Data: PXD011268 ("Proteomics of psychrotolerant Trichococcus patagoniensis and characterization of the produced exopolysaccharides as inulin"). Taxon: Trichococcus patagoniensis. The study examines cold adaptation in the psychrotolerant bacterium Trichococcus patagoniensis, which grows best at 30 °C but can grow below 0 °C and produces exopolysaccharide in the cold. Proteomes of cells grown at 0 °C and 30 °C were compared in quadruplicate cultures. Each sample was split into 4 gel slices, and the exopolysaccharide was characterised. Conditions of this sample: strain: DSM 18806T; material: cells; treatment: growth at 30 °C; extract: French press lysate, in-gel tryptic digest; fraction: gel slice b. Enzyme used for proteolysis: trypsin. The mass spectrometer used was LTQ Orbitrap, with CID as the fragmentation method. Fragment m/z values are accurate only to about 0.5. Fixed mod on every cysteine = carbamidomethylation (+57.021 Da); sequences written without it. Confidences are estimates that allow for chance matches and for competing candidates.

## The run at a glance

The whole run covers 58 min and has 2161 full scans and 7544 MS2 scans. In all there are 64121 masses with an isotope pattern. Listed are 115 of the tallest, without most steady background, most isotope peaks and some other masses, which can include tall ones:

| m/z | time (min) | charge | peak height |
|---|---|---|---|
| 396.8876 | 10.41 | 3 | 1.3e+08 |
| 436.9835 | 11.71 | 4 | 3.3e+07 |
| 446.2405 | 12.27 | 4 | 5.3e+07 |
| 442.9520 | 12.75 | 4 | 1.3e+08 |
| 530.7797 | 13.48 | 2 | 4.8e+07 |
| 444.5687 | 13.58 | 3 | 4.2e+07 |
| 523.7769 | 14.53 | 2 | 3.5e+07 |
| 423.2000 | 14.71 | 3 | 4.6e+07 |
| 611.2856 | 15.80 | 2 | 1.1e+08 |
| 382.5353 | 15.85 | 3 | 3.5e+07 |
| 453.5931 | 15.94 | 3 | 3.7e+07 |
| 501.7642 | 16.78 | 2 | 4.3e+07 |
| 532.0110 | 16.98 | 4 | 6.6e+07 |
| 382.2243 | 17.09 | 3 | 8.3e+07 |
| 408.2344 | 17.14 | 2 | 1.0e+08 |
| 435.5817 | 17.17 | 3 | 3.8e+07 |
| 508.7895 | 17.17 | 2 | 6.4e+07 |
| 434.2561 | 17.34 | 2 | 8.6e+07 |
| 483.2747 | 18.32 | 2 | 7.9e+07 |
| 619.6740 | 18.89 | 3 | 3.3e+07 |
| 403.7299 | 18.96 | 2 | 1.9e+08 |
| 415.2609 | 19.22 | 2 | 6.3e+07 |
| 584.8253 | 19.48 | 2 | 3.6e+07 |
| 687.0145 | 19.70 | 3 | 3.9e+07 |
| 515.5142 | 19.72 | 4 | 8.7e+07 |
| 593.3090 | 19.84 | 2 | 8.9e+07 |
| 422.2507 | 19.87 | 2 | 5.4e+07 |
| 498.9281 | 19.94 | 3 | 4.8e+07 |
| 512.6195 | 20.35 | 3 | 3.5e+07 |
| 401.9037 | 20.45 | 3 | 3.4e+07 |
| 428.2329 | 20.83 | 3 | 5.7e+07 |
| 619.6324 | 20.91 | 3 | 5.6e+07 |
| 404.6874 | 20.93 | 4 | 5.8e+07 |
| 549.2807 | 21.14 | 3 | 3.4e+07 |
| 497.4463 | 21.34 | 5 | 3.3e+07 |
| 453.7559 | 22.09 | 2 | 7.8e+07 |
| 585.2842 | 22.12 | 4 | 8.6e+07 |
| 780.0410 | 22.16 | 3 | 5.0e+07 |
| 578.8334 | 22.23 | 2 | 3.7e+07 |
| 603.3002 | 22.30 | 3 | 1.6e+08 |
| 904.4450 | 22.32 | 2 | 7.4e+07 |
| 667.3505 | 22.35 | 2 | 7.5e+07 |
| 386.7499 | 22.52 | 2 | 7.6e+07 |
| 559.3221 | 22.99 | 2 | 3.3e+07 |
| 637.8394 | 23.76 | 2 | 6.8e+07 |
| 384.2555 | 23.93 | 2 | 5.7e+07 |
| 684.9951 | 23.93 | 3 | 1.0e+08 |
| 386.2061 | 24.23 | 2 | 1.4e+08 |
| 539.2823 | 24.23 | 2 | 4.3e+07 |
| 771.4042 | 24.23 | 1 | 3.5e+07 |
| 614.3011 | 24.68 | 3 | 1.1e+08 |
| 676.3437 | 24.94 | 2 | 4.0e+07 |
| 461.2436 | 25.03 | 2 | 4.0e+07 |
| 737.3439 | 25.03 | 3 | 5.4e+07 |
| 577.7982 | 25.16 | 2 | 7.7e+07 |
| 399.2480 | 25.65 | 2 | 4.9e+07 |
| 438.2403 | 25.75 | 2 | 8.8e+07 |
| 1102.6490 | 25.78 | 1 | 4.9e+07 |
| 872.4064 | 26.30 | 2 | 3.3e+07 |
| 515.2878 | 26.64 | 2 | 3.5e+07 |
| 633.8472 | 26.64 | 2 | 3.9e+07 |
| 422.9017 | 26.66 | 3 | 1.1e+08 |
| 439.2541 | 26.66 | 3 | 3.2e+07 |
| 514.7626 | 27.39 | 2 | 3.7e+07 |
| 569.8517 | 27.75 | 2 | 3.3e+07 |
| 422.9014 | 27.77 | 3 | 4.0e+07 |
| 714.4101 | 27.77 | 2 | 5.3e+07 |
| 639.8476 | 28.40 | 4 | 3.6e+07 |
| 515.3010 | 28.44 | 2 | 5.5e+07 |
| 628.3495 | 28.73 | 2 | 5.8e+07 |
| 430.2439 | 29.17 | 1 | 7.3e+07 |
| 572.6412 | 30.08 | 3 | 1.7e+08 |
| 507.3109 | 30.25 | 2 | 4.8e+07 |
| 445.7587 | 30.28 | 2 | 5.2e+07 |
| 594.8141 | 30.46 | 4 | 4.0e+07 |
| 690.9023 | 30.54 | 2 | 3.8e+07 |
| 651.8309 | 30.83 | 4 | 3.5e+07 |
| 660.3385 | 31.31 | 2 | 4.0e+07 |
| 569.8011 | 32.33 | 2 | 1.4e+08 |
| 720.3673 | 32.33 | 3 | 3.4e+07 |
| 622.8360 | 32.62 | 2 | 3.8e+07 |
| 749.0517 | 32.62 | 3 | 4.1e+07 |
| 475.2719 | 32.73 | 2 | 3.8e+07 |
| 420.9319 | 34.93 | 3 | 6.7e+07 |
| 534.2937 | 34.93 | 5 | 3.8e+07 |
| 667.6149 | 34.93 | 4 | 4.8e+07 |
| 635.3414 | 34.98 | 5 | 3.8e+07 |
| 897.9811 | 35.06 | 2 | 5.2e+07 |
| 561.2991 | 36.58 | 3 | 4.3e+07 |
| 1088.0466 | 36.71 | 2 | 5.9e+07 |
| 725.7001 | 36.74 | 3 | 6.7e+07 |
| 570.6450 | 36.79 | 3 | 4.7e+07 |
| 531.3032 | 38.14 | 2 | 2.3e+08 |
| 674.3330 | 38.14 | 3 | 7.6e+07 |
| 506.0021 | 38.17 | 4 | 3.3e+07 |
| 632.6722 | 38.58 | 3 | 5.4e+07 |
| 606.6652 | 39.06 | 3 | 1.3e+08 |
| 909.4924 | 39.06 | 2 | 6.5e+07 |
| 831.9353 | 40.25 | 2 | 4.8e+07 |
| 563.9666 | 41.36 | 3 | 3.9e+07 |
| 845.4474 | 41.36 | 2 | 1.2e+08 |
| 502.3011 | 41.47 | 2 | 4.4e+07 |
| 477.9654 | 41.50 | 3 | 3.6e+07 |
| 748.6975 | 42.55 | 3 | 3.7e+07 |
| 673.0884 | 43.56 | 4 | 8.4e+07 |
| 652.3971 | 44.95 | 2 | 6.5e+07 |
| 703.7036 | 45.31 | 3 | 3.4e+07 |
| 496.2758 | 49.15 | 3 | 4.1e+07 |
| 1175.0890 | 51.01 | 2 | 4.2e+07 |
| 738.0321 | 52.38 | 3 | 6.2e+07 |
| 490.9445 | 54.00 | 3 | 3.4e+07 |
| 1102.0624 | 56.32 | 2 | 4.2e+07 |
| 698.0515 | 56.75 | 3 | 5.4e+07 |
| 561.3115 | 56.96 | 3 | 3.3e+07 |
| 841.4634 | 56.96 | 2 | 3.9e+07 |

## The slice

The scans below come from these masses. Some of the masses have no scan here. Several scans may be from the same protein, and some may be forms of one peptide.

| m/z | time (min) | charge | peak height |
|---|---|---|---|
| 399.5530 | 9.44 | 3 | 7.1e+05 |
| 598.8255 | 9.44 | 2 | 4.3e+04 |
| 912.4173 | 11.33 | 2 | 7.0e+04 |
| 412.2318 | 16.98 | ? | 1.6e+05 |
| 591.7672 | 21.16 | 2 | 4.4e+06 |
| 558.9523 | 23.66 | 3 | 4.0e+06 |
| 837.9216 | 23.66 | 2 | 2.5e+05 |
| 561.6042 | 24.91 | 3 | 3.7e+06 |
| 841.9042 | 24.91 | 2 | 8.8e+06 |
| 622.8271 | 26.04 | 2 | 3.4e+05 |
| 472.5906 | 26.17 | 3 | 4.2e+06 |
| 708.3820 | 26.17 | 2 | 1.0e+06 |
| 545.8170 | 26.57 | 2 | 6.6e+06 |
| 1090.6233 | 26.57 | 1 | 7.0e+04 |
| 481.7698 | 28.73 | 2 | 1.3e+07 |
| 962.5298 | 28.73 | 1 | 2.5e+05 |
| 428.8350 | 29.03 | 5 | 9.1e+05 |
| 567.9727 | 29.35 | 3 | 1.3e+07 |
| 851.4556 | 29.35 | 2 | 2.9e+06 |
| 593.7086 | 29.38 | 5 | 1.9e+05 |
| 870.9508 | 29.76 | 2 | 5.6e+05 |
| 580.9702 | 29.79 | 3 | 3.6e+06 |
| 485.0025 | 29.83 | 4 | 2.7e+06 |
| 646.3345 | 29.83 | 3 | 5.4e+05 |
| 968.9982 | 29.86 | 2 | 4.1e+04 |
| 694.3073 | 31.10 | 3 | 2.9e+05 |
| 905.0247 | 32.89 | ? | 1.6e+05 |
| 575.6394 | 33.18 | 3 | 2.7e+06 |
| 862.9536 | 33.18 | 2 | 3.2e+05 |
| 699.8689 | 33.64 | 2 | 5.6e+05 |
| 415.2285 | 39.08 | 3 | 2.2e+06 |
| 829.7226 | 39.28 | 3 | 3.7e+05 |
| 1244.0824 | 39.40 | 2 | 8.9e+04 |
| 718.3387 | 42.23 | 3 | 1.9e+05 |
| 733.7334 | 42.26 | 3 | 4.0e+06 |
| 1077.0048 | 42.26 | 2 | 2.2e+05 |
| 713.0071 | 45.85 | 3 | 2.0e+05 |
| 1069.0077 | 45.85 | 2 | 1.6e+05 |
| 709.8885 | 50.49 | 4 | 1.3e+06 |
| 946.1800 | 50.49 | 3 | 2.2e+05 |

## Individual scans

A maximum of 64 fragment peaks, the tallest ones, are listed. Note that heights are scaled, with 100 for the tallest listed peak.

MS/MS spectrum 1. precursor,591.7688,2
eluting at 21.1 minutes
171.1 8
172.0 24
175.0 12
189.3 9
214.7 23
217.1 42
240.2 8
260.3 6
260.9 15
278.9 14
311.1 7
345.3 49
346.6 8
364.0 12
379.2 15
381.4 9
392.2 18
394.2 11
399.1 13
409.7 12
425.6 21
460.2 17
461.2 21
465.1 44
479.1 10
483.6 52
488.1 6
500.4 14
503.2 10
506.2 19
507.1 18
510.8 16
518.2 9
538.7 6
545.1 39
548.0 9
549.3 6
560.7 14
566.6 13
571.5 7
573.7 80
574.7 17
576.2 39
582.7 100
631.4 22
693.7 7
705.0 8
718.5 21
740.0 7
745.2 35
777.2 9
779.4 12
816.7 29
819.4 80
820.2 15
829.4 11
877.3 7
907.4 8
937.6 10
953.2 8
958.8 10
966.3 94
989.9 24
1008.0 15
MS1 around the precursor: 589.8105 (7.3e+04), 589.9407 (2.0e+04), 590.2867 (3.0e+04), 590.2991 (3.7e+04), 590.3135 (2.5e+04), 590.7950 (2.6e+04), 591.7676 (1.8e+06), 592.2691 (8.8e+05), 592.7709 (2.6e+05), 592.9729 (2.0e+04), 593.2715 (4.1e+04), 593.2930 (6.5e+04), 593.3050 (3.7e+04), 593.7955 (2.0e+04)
Suggested sequence: TDFTEEDGIR, 99%
Protein: ATPase subunit of ABC transporter with duplicated ATPase domains (C8U37_1239, A0A2T5IBQ4)
Labelled peaks: 582.7 (precursor-H2O++) | 966.3 (y8) | 819.4 (y7) | 483.6 (y8++) | 345.3 (y3) | 465.1 (b4) | 217.1 (b2) | 576.2 (b5-H2O) | 718.5 (y6) | 460.2 (y4) | 175.0 (y1) | 364.0 (b3) | 571.5 (y5-H2O) | 877.3 (b8-H2O)

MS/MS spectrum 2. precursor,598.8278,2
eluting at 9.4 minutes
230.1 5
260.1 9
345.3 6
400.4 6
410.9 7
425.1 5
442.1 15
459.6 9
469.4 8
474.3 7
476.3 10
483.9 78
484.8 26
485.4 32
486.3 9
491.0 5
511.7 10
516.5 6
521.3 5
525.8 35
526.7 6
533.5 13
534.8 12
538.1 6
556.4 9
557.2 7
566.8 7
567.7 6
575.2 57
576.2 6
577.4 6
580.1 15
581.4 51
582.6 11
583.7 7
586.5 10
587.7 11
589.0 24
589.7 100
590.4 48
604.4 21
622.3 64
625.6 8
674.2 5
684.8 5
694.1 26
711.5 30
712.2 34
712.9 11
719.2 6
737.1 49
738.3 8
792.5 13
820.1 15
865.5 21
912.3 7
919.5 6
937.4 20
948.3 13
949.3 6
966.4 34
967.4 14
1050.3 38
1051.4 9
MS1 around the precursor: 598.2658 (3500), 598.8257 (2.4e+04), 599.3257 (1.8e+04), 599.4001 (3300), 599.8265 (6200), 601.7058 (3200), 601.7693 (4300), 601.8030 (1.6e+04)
Suggested sequence: MVTKDHPQIK, 99%
Protein: Probable tRNA sulfurtransferase (thiI, A0A2T5IR58)
Labelled peaks: 589.7 (precursor-H2O++) | 483.9 (y8++) | 622.3 (y5) | 575.2 (b5) | 737.1 (y6) | 1050.3 (b9) | 525.8 (b9++) | 712.2 (b6) | 966.4 (y8) | 485.4 (y4) | 694.1 (b6-H2O) | 865.5 (y7) | 937.4 (b8) | 442.1 (b4-H2O) | 967.4 (y8 isotope) | 533.5 (y9++) | 948.3 (y8-H2O) | 1051.4 (b9 isotope) | 486.3 (y4 isotope) | 260.1 (y2) | 719.2 (y6-H2O) | 576.2 (b5 isotope) | 949.3 (y8-H2O isotope) | 919.5 (b8-H2O)

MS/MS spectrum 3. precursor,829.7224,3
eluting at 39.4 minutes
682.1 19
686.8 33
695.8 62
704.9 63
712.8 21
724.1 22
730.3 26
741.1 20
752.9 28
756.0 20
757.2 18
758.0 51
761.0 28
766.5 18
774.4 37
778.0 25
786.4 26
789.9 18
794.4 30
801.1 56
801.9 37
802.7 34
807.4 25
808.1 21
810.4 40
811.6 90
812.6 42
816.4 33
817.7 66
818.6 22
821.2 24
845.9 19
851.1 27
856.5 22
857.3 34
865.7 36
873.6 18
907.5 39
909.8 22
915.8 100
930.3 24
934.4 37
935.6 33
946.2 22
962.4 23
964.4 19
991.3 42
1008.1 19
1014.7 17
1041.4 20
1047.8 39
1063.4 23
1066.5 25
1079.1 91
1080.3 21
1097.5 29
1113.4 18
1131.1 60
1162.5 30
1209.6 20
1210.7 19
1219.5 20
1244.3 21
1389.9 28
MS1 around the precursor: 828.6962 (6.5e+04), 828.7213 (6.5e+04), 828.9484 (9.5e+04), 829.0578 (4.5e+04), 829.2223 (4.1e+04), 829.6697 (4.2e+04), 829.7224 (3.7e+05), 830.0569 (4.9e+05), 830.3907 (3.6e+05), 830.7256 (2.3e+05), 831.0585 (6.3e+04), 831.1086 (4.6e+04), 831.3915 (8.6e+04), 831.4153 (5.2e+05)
Suggested sequence: ALGDNM[Oxidation]GVAAYPTIDFGSGEVQMK, 90%
Protein: Carbohydrate ABC transporter substrate-binding protein (CUT1 family) (C8U37_104100, A0A2T5INT0)
Labelled peaks: 704.9 (y13++) | 695.8 (b14++) | 774.4 (b8) | 857.3 (y16++) | 1097.5 (y10) | 786.4 (y14++) | 1041.4 (b21++)

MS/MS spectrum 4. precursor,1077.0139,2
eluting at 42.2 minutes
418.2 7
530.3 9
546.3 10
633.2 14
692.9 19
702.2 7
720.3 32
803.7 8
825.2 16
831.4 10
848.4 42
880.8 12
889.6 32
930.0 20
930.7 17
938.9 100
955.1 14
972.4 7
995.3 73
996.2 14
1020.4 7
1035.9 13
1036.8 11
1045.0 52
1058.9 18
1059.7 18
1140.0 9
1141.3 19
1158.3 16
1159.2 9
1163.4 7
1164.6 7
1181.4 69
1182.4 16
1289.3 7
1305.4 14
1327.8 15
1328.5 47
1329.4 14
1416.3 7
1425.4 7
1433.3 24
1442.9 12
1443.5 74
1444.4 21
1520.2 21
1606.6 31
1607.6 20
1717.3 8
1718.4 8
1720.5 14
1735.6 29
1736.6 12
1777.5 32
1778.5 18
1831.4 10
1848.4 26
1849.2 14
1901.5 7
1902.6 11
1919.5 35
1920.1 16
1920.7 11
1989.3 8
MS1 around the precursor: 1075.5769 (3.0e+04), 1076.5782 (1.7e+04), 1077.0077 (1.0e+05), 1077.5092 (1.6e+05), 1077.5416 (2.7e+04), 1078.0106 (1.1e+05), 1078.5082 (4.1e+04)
Suggested sequence: LYVGNYDFWM[Oxidation]QSSQLASK, 99%
Protein: ATPase subunit of ABC transporter with duplicated ATPase domains (C8U37_1239, A0A2T5IBQ4)
Labelled peaks: 938.9 (y16++) | 1443.5 (y12) | 995.3 (y9) | 1181.4 (y10) | 1328.5 (y11) | 848.4 (y8) | 1919.5 (b16) | 1777.5 (y15) | 889.6 (y15++) | 720.3 (y7) | 1606.6 (y13) | 1735.6 (b14) | 1848.4 (b15) | 1433.3 (b11) | 1520.2 (b12) | 1444.4 (y12 isotope) | 930.0 (y16-H2O++) | 1141.3 (b9-NH3) | 1778.5 (y15 isotope) | 1158.3 (b9) | 825.2 (b7) | 1182.4 (y10 isotope) | 1329.4 (y11 isotope) | 1305.4 (b10) | 955.1 (b8-NH3) | 1720.5 (y14) | 633.2 (y6) | 996.2 (y9 isotope) | 1736.6 (b14 isotope) | 1902.6 (b16-NH3) | 546.3 (y5) | 1159.2 (b9 isotope) | 803.7 (y13++) | 1163.4 (y10-H2O) | 1416.3 (b11-NH3) | 418.2 (y4) | 972.4 (b8) | 1020.4 (y17++) | 1425.4 (y12-H2O) | 702.2 (y7-H2O) | 1901.5 (b16-H2O)

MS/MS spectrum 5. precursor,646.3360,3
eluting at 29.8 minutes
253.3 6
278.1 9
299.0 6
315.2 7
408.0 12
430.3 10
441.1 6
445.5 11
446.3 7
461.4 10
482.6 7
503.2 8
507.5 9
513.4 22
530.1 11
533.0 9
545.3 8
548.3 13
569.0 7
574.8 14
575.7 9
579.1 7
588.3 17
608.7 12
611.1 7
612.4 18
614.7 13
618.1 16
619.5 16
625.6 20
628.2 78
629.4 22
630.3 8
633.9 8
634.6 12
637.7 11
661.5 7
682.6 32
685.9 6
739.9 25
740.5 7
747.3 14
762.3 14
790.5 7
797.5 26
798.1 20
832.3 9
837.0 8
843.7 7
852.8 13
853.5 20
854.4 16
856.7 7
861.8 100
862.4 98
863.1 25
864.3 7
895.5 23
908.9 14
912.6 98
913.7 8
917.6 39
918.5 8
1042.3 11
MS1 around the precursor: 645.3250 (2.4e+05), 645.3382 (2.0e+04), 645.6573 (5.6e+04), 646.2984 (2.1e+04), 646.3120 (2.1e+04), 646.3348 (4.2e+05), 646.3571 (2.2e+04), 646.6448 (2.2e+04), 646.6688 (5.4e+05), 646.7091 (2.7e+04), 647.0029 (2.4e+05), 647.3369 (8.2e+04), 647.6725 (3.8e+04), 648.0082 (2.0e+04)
Suggested sequence: LTEDDVKSWTTLSEKGK, 99%
Protein: Carbohydrate ABC transporter substrate-binding protein (CUT1 family) (C8U37_104100, A0A2T5INT0)
Labelled peaks: 861.8 (y15++) | 912.6 (y16++) | 682.6 (y12++) | 797.5 (y14++) | 739.9 (y13++) | 588.3 (b10++) | 762.3 (y7) | 548.3 (y5) | 461.4 (y4) | 315.2 (y3-NH3) | 661.5 (y6) | 441.1 (b4-H2O)

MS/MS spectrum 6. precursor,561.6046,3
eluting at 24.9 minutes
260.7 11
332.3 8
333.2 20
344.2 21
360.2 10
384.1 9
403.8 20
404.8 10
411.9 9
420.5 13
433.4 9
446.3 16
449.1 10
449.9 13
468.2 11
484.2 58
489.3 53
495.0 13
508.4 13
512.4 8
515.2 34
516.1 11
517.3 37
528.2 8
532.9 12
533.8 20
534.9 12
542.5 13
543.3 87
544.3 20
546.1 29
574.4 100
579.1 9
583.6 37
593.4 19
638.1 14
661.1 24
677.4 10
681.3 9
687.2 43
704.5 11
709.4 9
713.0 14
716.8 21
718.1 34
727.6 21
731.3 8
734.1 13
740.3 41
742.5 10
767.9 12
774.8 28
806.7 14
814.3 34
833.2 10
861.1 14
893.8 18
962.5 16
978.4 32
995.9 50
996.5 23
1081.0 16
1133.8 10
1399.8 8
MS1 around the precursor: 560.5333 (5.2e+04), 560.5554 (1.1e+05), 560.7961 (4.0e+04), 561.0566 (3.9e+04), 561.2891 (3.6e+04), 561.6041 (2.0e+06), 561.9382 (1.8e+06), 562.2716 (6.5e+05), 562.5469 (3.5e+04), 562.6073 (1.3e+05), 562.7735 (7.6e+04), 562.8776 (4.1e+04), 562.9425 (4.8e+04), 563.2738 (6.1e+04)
Suggested sequence: FTPGNCYGVIGANGAGK, 99%
Protein: ATPase subunit of ABC transporter with duplicated ATPase domains (C8U37_1239, A0A2T5IBQ4)
Labelled peaks: 574.4 (y7) | 489.3 (a5) | 687.2 (y8) | 740.3 (b15++) | 583.6 (b11++ or y12++) | 517.3 (y6 or b5) | 718.1 (y15++) | 978.4 (b9-H2O) | 996.5 (b9) | 344.2 (y8++) | 446.3 (y5) | 677.4 (b6) | 449.1 (b8++) | 332.3 (y4) | 731.3 (b15-H2O++)

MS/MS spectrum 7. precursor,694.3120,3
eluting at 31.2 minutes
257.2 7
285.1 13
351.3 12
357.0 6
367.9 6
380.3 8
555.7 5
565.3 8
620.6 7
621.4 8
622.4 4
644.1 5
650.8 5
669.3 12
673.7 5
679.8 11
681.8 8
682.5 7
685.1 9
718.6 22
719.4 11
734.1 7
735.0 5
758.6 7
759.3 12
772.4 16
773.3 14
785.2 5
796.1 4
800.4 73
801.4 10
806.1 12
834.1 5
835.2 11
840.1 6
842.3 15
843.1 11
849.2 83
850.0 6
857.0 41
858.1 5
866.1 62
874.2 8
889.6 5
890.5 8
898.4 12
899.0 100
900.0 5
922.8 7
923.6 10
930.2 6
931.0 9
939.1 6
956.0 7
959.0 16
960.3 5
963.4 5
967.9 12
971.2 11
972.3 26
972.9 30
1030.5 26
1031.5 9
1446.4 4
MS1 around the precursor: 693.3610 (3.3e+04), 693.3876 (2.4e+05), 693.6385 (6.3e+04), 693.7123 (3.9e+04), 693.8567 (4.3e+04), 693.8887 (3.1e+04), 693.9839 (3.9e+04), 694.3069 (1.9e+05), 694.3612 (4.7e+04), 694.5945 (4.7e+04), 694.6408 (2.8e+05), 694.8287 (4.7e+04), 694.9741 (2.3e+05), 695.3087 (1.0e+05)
Suggested sequence: HFLNTVCTHMCDVDFGK, 99%
Protein: ATPase subunit of ABC transporter with duplicated ATPase domains (C8U37_1239, A0A2T5IBQ4)
Labelled peaks: 899.0 (y15++) | 866.1 (b14++) | 857.0 (b14-H2O++) | 972.9 (y16++) | 959.0 (b16-H2O++) | 842.3 (y14++) | 285.1 (b2) | 967.9 (b16++) | 351.3 (y3) | 971.2 (y8) | 685.1 (y11++) | 621.4 (b10++) | 565.3 (y5) | 380.3 (b3-H2O) | 758.6 (b12++) | 840.1 (y7) | 555.7 (b9++) | 785.2 (y13++) | 963.4 (y16-H2O++)

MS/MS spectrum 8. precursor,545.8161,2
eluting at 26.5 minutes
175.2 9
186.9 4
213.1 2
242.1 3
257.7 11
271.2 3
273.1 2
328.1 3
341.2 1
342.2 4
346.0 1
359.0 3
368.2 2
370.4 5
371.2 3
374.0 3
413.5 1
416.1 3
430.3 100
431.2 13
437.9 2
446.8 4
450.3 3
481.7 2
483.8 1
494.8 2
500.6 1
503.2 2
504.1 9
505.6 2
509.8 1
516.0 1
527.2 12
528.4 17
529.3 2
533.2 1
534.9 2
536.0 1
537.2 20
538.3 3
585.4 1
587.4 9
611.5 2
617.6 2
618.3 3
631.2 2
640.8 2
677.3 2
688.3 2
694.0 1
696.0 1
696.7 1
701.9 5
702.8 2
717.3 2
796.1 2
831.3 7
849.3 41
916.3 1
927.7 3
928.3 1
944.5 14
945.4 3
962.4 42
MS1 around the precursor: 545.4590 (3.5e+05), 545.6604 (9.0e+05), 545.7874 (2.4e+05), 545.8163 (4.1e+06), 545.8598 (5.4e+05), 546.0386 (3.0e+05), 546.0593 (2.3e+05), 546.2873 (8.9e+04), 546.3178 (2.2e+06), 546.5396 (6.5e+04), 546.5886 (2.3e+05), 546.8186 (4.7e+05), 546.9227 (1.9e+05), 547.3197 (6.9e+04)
Suggested sequence: KLFDNVNLK, 99%
Protein: ATPase subunit of ABC transporter with duplicated ATPase domains (C8U37_1239, A0A2T5IBQ4)
Labelled peaks: 962.4 (y8) | 849.3 (y7) | 944.5 (b8) | 504.1 (b4) | 587.4 (y5) | 374.0 (y3) | 618.3 (b5) | 481.7 (y8++) | 717.3 (b6)

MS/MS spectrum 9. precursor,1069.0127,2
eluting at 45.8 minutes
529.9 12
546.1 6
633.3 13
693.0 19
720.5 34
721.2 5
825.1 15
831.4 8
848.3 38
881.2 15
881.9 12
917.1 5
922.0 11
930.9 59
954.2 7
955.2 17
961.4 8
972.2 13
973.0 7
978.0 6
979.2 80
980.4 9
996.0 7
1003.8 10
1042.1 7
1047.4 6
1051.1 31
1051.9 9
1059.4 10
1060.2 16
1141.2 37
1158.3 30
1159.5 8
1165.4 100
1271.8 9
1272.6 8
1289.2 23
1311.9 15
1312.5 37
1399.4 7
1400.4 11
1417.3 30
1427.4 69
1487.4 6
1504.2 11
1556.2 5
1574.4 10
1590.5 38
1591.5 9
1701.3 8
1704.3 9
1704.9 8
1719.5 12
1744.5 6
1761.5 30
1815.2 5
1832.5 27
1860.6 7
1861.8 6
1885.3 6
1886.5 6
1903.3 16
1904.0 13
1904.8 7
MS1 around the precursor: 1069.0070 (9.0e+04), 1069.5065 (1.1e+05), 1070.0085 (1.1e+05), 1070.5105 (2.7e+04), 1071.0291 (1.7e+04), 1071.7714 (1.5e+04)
Against scan 4, this peptide measures about 16.00 Da lighter. Recurring here: scan 4's b7, b8, b9, y5, y6, y7 and y8. Shifted by that mass: scan 4's b10 to 1289.2, b11 to 1417.3, b14 to 1719.5, b15 to 1832.5, y9 to 979.2.
Suggested sequence: LYVGNYDFWMQSSQLASK, 99%
Protein: ATPase subunit of ABC transporter with duplicated ATPase domains (C8U37_1239, A0A2T5IBQ4)
Labelled peaks: 1165.4 (y10) | 979.2 (y9) | 1427.4 (y12) | 930.9 (y16++) | 1590.5 (y13) | 848.3 (y8) | 1312.5 (y11) | 1141.2 (b9-NH3) | 720.5 (y7) | 1761.5 (y15) | 1158.3 (b9) | 1417.3 (b11) | 1832.5 (b15) | 1289.2 (b10) | 693.0 (b6-NH3) | 955.2 (b8-NH3) | 881.2 (y15++) | 825.1 (b7) | 633.3 (y6) | 972.2 (b8) | 529.9 (b5-NH3) | 1719.5 (b14) | 1400.4 (b11-NH3) | 1574.4 (b13-NH3) | 1704.3 (y14) | 961.4 (y9-H2O) | 1399.4 (b11-H2O) | 1860.6 (y16) | 954.2 (b8-H2O) | 1487.4 (b12-NH3) | 1744.5 (y15-NH3) | 546.1 (y5)

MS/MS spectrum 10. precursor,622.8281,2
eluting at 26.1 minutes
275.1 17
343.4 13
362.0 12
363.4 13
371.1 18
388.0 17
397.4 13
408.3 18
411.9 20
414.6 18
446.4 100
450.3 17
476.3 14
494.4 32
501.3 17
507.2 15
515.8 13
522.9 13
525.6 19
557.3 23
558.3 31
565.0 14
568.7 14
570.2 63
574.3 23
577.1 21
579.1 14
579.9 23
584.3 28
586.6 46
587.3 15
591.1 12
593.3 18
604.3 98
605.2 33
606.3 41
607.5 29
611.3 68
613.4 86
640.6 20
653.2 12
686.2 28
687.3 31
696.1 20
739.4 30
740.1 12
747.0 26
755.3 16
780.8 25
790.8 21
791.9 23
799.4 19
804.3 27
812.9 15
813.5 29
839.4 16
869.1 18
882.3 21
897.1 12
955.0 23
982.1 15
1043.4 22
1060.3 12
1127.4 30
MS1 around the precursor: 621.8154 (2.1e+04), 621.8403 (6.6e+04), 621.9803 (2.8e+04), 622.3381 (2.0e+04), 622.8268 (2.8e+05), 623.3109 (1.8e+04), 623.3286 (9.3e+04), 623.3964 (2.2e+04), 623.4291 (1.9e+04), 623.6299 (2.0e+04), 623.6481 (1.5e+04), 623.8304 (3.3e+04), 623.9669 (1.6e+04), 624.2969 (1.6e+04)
Suggested sequence: ITLDDIQPSSR, 90%
Protein: ATPase subunit of ABC transporter with duplicated ATPase domains (C8U37_1239, A0A2T5IBQ4)
Labelled peaks: 446.4 (y4) | 613.4 (precursor-H2O++) | 687.3 (y6) | 558.3 (b5) | 574.3 (y5) | 557.3 (y5-NH3 or y10-H2O++) | 799.4 (b7) | 515.8 (y9++)

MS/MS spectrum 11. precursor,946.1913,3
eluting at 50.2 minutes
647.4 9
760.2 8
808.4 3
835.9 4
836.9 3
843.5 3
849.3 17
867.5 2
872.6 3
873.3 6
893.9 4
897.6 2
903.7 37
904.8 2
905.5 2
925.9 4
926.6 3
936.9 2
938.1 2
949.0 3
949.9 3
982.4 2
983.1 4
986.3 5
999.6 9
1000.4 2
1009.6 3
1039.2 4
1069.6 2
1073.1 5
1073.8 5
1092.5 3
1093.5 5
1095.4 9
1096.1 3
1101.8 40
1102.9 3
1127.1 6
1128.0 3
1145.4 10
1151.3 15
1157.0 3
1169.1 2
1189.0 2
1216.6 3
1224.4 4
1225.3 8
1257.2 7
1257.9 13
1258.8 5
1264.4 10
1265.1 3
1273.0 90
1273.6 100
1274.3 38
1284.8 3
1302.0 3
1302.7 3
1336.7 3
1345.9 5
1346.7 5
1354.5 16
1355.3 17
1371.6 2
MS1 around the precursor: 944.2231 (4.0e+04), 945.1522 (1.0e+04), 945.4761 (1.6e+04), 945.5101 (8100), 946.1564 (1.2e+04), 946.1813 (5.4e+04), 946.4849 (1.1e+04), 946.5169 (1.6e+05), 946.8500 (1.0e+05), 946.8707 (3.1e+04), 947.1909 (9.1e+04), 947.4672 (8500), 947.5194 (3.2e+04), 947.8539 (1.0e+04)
Suggested sequence: KYPFVGFTPEREIGNDLLIVSNLSK, 90%
Protein: ATPase subunit of ABC transporter with duplicated ATPase domains (C8U37_1239, A0A2T5IBQ4)
Labelled peaks: 1273.6 (y23++) | 1101.8 (y20++ or y10) | 903.7 (y24+++) | 849.3 (y23+++) | 1354.5 (y24++) | 1151.3 (y21++) | 1145.4 (b20++) | 1264.4 (y23-H2O++ or y23-NH3++) | 647.4 (y6) | 1095.4 (b19++) | 999.6 (y18++) | 1073.1 (y19++) | 835.9 (y15++) | 949.0 (y17++)

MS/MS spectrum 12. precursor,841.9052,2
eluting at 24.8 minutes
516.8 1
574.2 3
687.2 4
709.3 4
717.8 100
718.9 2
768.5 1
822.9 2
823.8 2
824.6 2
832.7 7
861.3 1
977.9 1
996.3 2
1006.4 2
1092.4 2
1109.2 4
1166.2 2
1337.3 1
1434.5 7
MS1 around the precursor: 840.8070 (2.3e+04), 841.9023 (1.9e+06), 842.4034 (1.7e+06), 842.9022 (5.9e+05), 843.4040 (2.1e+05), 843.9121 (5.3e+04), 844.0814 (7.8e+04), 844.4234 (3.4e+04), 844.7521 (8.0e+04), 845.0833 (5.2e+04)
The same neutral mass as scan 6, in a different charge state and at about the same time. The peaks in common include that scan's y7, y8 and y15++.
Suggested sequence: FTPGNCYGVIGANGAGK, 99%
Protein: ATPase subunit of ABC transporter with duplicated ATPase domains (C8U37_1239, A0A2T5IBQ4)
Labelled peaks: 717.8 (y15++) | 832.7 (precursor-H2O++) | 1434.5 (y15) | 1109.2 (b10) | 687.2 (y8) | 574.2 (y7)

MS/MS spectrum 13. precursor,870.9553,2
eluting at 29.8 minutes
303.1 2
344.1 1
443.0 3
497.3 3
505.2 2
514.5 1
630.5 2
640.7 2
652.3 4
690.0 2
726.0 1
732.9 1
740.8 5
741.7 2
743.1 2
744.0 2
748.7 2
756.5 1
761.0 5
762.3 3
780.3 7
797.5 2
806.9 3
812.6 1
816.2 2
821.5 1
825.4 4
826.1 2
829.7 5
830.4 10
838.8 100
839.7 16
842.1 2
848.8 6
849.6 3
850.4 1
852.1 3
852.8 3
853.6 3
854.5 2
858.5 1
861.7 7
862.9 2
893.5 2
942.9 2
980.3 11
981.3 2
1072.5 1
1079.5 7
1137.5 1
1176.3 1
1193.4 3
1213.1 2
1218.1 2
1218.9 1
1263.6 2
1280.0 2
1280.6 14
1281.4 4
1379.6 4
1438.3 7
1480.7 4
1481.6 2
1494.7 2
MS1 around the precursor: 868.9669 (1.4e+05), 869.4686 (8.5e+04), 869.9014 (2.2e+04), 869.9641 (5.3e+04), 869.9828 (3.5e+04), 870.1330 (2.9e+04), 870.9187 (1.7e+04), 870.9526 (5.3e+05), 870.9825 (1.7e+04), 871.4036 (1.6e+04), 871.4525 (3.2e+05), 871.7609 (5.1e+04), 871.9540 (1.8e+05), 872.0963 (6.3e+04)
Suggested sequence: M[Oxidation]ITVSNVSLQFSDRK, 99%
Protein: ATPase subunit of ABC transporter with duplicated ATPase domains (C8U37_1239, A0A2T5IBQ4)
Labelled peaks: 1280.6 (y11) | 980.3 (y8) | 830.4 (b8-H2O) | 1079.5 (y9) | 780.3 (y6) | 740.8 (y13++) | 1379.6 (y12) | 1480.7 (y13) | 652.3 (y5) | 1193.4 (y10) | 443.0 (b4-H2O) | 762.3 (y6-H2O) | 893.5 (y7) | 303.1 (y2) | 743.1 (b7-H2O) | 981.3 (y8 isotope) | 1481.6 (y13 isotope)

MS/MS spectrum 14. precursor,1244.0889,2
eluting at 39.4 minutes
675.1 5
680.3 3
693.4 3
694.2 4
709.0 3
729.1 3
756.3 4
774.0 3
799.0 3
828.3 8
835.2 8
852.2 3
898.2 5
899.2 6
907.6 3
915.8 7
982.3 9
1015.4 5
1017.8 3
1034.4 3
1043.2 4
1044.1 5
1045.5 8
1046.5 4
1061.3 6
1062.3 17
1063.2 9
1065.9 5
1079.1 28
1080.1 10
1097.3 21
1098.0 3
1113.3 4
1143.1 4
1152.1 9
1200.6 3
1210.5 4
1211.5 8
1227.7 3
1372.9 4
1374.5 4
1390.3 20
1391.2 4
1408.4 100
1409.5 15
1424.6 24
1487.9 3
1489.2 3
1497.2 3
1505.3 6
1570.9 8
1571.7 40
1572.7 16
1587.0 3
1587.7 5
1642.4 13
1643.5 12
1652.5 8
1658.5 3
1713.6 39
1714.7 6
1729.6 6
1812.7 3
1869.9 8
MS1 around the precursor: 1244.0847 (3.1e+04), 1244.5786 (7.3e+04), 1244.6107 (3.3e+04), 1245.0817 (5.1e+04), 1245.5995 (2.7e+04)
Suggested sequence: ALGDNM[Oxidation]GVAAYPTIDFGSGEVQMK, 99%
Protein: Carbohydrate ABC transporter substrate-binding protein (CUT1 family) (C8U37_104100, A0A2T5INT0)
Labelled peaks: 1408.4 (y13) | 1571.7 (y14) | 1713.6 (y16) | 1079.1 (b11) | 1097.3 (y10) | 1390.3 (b14) | 1062.3 (b11-NH3) | 1572.7 (y14 isotope) | 1409.5 (y13 isotope) | 1642.4 (y15) | 1643.5 (y15 isotope) | 1080.1 (b11 isotope) | 982.3 (y9) | 1063.2 (b11-NH3 isotope) | 1152.1 (y22++) | 828.3 (b9-NH3) | 835.2 (y8) | 1869.9 (y18) | 1652.5 (b16) | 1714.7 (y16 isotope) | 1061.3 (b11-H2O) | 899.2 (b10-NH3) | 898.2 (b10-H2O) | 675.1 (b7) | 1065.9 (y20++) | 1210.5 (y11) | 756.3 (b8-H2O) | 1391.2 (b14 isotope) | 774.0 (b8) | 1812.7 (y17)

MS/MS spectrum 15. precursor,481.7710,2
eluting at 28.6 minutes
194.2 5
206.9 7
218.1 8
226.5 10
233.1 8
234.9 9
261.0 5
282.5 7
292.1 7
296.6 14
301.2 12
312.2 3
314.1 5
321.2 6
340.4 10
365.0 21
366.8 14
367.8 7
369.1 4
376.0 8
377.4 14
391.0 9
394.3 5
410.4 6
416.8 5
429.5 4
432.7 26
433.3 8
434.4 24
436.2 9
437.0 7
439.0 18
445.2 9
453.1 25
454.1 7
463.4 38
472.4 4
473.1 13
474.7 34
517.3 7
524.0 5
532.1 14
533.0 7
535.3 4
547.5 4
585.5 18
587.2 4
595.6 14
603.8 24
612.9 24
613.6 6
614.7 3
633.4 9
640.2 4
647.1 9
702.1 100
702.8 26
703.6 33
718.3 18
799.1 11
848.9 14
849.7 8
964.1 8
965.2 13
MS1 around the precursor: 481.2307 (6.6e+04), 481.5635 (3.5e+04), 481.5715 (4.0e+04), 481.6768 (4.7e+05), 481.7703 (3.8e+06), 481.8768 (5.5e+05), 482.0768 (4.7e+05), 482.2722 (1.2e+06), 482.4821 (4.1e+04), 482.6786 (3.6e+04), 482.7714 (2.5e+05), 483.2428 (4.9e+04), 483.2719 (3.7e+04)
Suggested sequence: LFDNVNLK, 95%
Protein: ATPase subunit of ABC transporter with duplicated ATPase domains (C8U37_1239, A0A2T5IBQ4)
Labelled peaks: 702.1 (y6) | 703.6 (b6) | 233.1 (a2) | 261.0 (b2) | 587.2 (y5) | 472.4 (b4-H2O)

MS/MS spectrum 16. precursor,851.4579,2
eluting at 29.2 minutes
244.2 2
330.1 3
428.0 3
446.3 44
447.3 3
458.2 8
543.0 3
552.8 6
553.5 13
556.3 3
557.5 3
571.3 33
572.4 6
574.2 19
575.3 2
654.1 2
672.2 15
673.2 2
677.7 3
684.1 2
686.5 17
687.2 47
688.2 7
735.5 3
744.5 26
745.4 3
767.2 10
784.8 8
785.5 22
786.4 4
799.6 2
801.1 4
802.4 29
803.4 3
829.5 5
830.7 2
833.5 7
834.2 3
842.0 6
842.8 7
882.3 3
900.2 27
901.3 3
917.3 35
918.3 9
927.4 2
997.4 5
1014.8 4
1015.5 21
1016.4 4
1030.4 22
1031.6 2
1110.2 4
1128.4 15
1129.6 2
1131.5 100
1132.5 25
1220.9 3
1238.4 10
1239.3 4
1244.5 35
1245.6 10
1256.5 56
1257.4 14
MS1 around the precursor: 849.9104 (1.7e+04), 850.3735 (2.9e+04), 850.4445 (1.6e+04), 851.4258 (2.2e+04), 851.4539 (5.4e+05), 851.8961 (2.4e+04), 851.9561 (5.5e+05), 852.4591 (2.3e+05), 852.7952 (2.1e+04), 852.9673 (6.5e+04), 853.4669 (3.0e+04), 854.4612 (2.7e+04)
Against scan 10, this peptide measures about 457.26 Da heavier. Recurring here: that scan's y4, y5 and y6. Moved by the same mass, divided by the ion's charge: scan 10's b5 to 1015.5 (b9 here), b7 to 1256.5 (b11 here), y9++ to 744.5 (y13++ here).
Suggested sequence: TLDKITLDDIQPSSR, 99%
Protein: ATPase subunit of ABC transporter with duplicated ATPase domains (C8U37_1239, A0A2T5IBQ4)
Labelled peaks: 1131.5 (y10) | 1256.5 (b11) | 687.2 (y6) | 446.3 (y4) | 1244.5 (y11) | 917.3 (y8) | 571.3 (b5) | 802.4 (y7) | 900.2 (b8 or y8-NH3) | 744.5 (y13++) | 1132.5 (y10 isotope) | 785.5 (b7) | 1030.4 (y9) | 1015.5 (b9) | 574.2 (y5) | 1128.4 (b10) | 672.2 (b6) | 1257.4 (b11 isotope) | 553.5 (b5-H2O) | 767.2 (b7-H2O) | 1245.6 (y11 isotope) | 918.3 (y8 isotope) | 458.2 (b4) | 688.2 (y6 isotope) | 572.4 (b5 isotope) | 997.4 (b9-H2O) | 786.4 (b7 isotope) | 1016.4 (b9 isotope) | 801.1 (y14++) | 447.3 (y4 isotope) | 803.4 (y7 isotope) | 330.1 (b3) | 882.3 (b8-H2O) | 575.3 (y5 isotope) | 244.2 (y2-H2O) | 1129.6 (b10 isotope) | 673.2 (b6 isotope)

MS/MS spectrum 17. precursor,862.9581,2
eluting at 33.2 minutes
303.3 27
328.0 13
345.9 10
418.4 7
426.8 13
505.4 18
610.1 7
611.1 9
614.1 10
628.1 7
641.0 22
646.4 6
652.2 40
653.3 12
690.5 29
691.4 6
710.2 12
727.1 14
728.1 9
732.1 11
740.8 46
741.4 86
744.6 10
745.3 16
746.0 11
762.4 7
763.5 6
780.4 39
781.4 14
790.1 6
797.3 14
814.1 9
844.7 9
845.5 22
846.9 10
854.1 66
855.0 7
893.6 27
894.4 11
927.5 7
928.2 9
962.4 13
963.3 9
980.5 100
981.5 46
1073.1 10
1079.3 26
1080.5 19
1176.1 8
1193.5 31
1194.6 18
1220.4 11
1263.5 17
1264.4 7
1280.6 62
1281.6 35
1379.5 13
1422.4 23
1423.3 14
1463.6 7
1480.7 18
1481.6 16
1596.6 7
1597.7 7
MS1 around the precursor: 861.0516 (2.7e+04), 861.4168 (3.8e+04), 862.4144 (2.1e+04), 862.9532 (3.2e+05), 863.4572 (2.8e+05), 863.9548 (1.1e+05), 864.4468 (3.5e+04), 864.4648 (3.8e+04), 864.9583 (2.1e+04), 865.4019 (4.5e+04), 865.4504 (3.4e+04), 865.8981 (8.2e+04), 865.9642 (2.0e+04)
Compared with scan 13, the neutral mass is about 15.99 Da lighter. The peaks in common include that scan's y7, y8, y9, y10, y11, y12, y13 and y13++.
Suggested sequence: MITVSNVSLQFSDRK, 99%
Protein: ATPase subunit of ABC transporter with duplicated ATPase domains (C8U37_1239, A0A2T5IBQ4)
Labelled peaks: 980.5 (y8) | 854.1 (precursor-H2O++) | 1280.6 (y11) | 981.5 (y8 isotope) | 740.8 (y13++) | 652.2 (y5) | 780.4 (y6) | 1281.6 (y11 isotope) | 1193.5 (y10) | 690.5 (y12++) | 893.6 (y7) | 303.3 (y2) | 1079.3 (y9) | 1422.4 (b13) | 641.0 (y11++) | 1080.5 (y9 isotope) | 1480.7 (y13) | 1194.6 (y10 isotope) | 505.4 (y4) | 1263.5 (y11-NH3) | 1481.6 (y13 isotope) | 745.3 (b7) | 797.3 (y14++) | 1423.3 (b13 isotope) | 781.4 (y6 isotope) | 1379.5 (y12) | 962.4 (y8-H2O) | 328.0 (b3-H2O) | 653.3 (y5 isotope) | 894.4 (y7 isotope) | 1220.4 (b11) | 345.9 (b3) | 963.3 (y8-H2O isotope) | 927.5 (b9-H2O) | 1264.4 (y11-NH3 isotope) | 1463.6 (y13-NH3) | 628.1 (b6-H2O) | 762.4 (y6-H2O) | 418.4 (y3) | 646.4 (b6) | 790.1 (b14++)

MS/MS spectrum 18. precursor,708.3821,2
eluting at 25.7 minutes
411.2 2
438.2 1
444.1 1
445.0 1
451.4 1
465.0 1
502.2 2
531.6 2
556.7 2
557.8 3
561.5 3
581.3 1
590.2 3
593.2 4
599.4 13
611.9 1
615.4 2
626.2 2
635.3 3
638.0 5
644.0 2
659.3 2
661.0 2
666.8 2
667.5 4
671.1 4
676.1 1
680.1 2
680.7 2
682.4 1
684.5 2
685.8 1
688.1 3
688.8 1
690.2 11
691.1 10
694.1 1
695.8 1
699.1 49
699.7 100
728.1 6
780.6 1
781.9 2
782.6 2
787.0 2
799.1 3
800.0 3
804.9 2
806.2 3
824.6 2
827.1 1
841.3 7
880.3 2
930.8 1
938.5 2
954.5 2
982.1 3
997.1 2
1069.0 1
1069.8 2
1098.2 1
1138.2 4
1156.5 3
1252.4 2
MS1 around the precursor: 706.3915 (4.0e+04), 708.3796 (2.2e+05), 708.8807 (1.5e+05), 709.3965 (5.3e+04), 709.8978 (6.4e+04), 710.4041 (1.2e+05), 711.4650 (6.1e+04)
Suggested sequence: QMSDLLEPQKVK, 99%
Protein: ATPase subunit of ABC transporter with duplicated ATPase domains (C8U37_1239, A0A2T5IBQ4)
Labelled peaks: 699.1 (precursor-H2O++) | 599.4 (y5) | 841.3 (y7) | 728.1 (y6) | 671.1 (b6-NH3) | 799.1 (b7-H2O) | 1156.5 (y10) | 688.1 (b6) | 1252.4 (b11-NH3)

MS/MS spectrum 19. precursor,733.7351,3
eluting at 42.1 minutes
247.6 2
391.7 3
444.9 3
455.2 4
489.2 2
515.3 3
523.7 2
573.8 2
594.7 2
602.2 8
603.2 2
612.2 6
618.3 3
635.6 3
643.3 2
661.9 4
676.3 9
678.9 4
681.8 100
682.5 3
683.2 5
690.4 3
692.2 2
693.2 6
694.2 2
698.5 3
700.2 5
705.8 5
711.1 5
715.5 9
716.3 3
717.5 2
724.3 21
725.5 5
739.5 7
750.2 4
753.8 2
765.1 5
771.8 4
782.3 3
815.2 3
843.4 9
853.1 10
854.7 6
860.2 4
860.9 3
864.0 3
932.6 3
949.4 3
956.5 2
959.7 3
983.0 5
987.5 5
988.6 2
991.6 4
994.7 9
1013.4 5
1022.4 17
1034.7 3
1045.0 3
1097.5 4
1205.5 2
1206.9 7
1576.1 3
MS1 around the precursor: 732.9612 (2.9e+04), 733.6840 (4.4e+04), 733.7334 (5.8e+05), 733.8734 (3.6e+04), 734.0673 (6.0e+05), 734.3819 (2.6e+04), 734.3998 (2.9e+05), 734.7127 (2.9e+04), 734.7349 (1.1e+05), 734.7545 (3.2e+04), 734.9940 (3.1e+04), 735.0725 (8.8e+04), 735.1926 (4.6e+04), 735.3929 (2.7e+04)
Suggested sequence: unidentified

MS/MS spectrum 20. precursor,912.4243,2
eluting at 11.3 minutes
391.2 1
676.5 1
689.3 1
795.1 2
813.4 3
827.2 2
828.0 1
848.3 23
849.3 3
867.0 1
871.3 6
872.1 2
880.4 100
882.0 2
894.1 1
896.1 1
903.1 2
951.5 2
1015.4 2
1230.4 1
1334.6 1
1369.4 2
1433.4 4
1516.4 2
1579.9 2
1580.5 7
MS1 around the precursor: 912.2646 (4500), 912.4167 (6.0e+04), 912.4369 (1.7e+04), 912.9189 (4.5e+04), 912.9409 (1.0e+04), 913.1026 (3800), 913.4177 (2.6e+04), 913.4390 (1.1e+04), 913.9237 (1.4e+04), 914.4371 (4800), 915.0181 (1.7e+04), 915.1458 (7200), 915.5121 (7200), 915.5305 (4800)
Suggested sequence: AVMEM[Dioxidation]SQTTHSVVM[Oxidation]PK, 20%; or AVM[Dioxidation]EMSQTTHSVVM[Oxidation]PK, 20%; or other, 60%
Protein: Carbohydrate ABC transporter substrate-binding protein (CUT1 family) (C8U37_104100, A0A2T5INT0), if the peptide is right
Labelled peaks for the first candidate: 1580.5 (b14) | 1433.4 (b13) | 813.4 (y7) | 391.2 (y3)

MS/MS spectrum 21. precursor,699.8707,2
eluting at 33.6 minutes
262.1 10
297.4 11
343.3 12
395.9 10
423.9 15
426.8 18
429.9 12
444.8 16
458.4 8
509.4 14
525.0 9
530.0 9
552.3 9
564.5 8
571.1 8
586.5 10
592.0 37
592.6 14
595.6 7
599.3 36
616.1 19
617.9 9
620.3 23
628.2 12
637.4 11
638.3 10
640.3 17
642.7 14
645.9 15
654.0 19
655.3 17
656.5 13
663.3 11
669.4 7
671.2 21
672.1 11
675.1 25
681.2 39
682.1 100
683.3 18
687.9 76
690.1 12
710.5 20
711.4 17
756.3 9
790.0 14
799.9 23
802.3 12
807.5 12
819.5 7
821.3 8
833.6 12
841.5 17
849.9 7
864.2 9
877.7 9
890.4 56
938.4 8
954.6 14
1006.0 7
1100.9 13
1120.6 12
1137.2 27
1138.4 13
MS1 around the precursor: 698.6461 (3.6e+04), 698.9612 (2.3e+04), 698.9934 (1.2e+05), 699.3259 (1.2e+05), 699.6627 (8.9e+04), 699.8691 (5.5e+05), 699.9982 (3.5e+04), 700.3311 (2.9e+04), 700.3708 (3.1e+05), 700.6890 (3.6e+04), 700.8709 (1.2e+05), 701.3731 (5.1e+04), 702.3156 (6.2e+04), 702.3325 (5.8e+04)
Relative to scan 18, this peptide measures about 17.02 Da lighter. Recurring here: that scan's y5 and y7. Shifted by that mass: that scan's b6 to 671.2.
Suggested sequence: [Gln->pyro-Glu]-QMSDLLEPQKVK, 90%
Protein: ATPase subunit of ABC transporter with duplicated ATPase domains (C8U37_1239, A0A2T5IBQ4)
Labelled peaks: 599.3 (y5) | 671.2 (b6) | 841.5 (y7) | 954.6 (y8) | 672.1 (b6 isotope)

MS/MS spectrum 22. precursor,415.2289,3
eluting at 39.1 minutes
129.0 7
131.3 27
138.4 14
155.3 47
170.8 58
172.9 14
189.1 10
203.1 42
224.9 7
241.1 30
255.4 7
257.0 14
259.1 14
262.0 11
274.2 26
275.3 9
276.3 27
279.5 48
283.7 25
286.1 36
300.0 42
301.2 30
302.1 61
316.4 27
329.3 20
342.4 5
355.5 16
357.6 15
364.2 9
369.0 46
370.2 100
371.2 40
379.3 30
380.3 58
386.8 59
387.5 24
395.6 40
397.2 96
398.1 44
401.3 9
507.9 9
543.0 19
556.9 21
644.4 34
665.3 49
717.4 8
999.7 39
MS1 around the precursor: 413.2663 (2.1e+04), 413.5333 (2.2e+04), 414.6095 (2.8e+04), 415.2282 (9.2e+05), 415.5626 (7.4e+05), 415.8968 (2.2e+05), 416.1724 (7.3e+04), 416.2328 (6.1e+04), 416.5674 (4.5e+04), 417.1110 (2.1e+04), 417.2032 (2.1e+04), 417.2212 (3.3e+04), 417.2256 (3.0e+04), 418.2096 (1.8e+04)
Suggested sequence: not identified

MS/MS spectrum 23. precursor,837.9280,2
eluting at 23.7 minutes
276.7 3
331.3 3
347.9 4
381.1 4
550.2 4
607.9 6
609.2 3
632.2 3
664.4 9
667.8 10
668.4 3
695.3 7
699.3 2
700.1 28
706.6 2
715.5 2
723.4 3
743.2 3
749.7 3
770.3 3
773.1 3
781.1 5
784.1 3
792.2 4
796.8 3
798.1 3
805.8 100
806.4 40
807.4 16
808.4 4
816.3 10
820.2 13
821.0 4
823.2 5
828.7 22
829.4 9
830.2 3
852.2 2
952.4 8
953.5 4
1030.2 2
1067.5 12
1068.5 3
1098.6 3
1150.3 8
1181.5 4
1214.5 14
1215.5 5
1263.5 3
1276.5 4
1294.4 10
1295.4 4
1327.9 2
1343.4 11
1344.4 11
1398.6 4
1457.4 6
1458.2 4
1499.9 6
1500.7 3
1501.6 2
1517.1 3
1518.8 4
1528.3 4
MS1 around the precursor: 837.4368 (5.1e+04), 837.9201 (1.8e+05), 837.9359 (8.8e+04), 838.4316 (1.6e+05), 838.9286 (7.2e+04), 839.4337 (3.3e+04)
Suggested sequence: LYAIM[Oxidation]DEKNSIYAK, 99%
Protein: ATPase subunit of ABC transporter with duplicated ATPase domains (C8U37_1239, A0A2T5IBQ4)
Labelled peaks: 806.4 (y7-NH3) | 700.1 (y12++) | 828.7 (precursor-H2O++) | 807.4 (y7-NH3 isotope) | 1214.5 (y10) | 1067.5 (y9) | 1294.4 (b11) | 664.4 (y11++) | 1457.4 (b12) | 1215.5 (y10 isotope) | 823.2 (y7) | 1295.4 (b11 isotope) | 1398.6 (y12) | 347.9 (b3) | 1181.5 (b10) | 381.1 (y3) | 1276.5 (b11-H2O) | 1068.5 (y9 isotope) | 852.2 (b7)

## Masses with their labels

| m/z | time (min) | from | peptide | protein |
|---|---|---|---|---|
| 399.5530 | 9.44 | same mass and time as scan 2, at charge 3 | MVTKDHPQIK | thiI |
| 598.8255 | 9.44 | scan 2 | MVTKDHPQIK | thiI |
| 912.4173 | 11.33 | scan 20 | AVMEM[Dioxidation]SQTTHSVVM[Oxidation]PK (only a guess) | Carbohydrate ABC transporter substrate-binding protein (CUT1 family) (A0A2T5INT0), if the peptide is right |
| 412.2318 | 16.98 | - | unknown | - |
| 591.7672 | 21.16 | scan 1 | TDFTEEDGIR | ATPase subunit of ABC transporter with duplicated ATPase domains (A0A2T5IBQ4) |
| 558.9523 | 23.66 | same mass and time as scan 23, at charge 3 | LYAIM[Oxidation]DEKNSIYAK | ATPase subunit of ABC transporter with duplicated ATPase domains (A0A2T5IBQ4) |
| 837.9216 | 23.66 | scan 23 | LYAIM[Oxidation]DEKNSIYAK | ATPase subunit of ABC transporter with duplicated ATPase domains (A0A2T5IBQ4) |
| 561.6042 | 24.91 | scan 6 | FTPGNCYGVIGANGAGK | ATPase subunit of ABC transporter with duplicated ATPase domains (A0A2T5IBQ4) |
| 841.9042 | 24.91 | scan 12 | FTPGNCYGVIGANGAGK | ATPase subunit of ABC transporter with duplicated ATPase domains (A0A2T5IBQ4) |
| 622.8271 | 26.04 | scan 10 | ITLDDIQPSSR | ATPase subunit of ABC transporter with duplicated ATPase domains (A0A2T5IBQ4) |
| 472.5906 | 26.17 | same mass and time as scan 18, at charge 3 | QMSDLLEPQKVK | ATPase subunit of ABC transporter with duplicated ATPase domains (A0A2T5IBQ4) |
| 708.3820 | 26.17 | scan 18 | QMSDLLEPQKVK | ATPase subunit of ABC transporter with duplicated ATPase domains (A0A2T5IBQ4) |
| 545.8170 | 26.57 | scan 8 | KLFDNVNLK | ATPase subunit of ABC transporter with duplicated ATPase domains (A0A2T5IBQ4) |
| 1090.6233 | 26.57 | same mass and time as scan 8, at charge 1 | KLFDNVNLK | ATPase subunit of ABC transporter with duplicated ATPase domains (A0A2T5IBQ4) |
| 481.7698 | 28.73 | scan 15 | LFDNVNLK | ATPase subunit of ABC transporter with duplicated ATPase domains (A0A2T5IBQ4) |
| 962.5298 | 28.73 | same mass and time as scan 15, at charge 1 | LFDNVNLK | ATPase subunit of ABC transporter with duplicated ATPase domains (A0A2T5IBQ4) |
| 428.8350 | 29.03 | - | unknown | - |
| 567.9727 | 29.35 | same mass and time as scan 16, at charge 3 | TLDKITLDDIQPSSR | ATPase subunit of ABC transporter with duplicated ATPase domains (A0A2T5IBQ4) |
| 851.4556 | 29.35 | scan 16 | TLDKITLDDIQPSSR | ATPase subunit of ABC transporter with duplicated ATPase domains (A0A2T5IBQ4) |
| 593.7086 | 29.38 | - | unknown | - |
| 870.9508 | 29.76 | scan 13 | M[Oxidation]ITVSNVSLQFSDRK | ATPase subunit of ABC transporter with duplicated ATPase domains (A0A2T5IBQ4) |
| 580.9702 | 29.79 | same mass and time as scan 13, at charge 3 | M[Oxidation]ITVSNVSLQFSDRK | ATPase subunit of ABC transporter with duplicated ATPase domains (A0A2T5IBQ4) |
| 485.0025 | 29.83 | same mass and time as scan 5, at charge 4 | LTEDDVKSWTTLSEKGK | Carbohydrate ABC transporter substrate-binding protein (CUT1 family) (A0A2T5INT0) |
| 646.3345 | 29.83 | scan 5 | LTEDDVKSWTTLSEKGK | Carbohydrate ABC transporter substrate-binding protein (CUT1 family) (A0A2T5INT0) |
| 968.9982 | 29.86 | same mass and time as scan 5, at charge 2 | LTEDDVKSWTTLSEKGK | Carbohydrate ABC transporter substrate-binding protein (CUT1 family) (A0A2T5INT0) |
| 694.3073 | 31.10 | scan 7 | HFLNTVCTHMCDVDFGK | ATPase subunit of ABC transporter with duplicated ATPase domains (A0A2T5IBQ4) |
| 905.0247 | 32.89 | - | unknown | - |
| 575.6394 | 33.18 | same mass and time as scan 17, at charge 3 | MITVSNVSLQFSDRK | ATPase subunit of ABC transporter with duplicated ATPase domains (A0A2T5IBQ4) |
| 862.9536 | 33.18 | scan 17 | MITVSNVSLQFSDRK | ATPase subunit of ABC transporter with duplicated ATPase domains (A0A2T5IBQ4) |
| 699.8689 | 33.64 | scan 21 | [Gln->pyro-Glu]-QMSDLLEPQKVK | ATPase subunit of ABC transporter with duplicated ATPase domains (A0A2T5IBQ4) |
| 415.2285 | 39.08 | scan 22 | unknown | - |
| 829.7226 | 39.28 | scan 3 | ALGDNM[Oxidation]GVAAYPTIDFGSGEVQMK | Carbohydrate ABC transporter substrate-binding protein (CUT1 family) (A0A2T5INT0) |
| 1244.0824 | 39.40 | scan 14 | ALGDNM[Oxidation]GVAAYPTIDFGSGEVQMK | Carbohydrate ABC transporter substrate-binding protein (CUT1 family) (A0A2T5INT0) |
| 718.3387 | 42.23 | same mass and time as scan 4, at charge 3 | LYVGNYDFWM[Oxidation]QSSQLASK | ATPase subunit of ABC transporter with duplicated ATPase domains (A0A2T5IBQ4) |
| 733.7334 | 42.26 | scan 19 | unknown | - |
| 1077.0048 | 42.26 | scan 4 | LYVGNYDFWM[Oxidation]QSSQLASK | ATPase subunit of ABC transporter with duplicated ATPase domains (A0A2T5IBQ4) |
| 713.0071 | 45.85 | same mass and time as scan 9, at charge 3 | LYVGNYDFWMQSSQLASK | ATPase subunit of ABC transporter with duplicated ATPase domains (A0A2T5IBQ4) |
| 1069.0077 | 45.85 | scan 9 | LYVGNYDFWMQSSQLASK | ATPase subunit of ABC transporter with duplicated ATPase domains (A0A2T5IBQ4) |
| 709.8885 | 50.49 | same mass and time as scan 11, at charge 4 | KYPFVGFTPEREIGNDLLIVSNLSK | ATPase subunit of ABC transporter with duplicated ATPase domains (A0A2T5IBQ4) |
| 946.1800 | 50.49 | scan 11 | KYPFVGFTPEREIGNDLLIVSNLSK | ATPase subunit of ABC transporter with duplicated ATPase domains (A0A2T5IBQ4) |

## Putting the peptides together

- Scans 1, 4, 6, 7, 8, 9, 10, 11, 12, 13, 15, 16, 17, 18, 21 and 23: 12 peptides of ATPase subunit of ABC transporter with duplicated ATPase domains (C8U37_1239, A0A2T5IBQ4). These scans cover residues 1-40, 92-115, 152-163, 213-229, 232-249 and 288-327 of its 544 residues.
- Scans 3, 5 and 14: 2 peptides of Carbohydrate ABC transporter substrate-binding protein (CUT1 family) (C8U37_104100, A0A2T5INT0). These scans cover residues 166-182 and 273-296 of its 424 residues. Scan 20 may belong here too.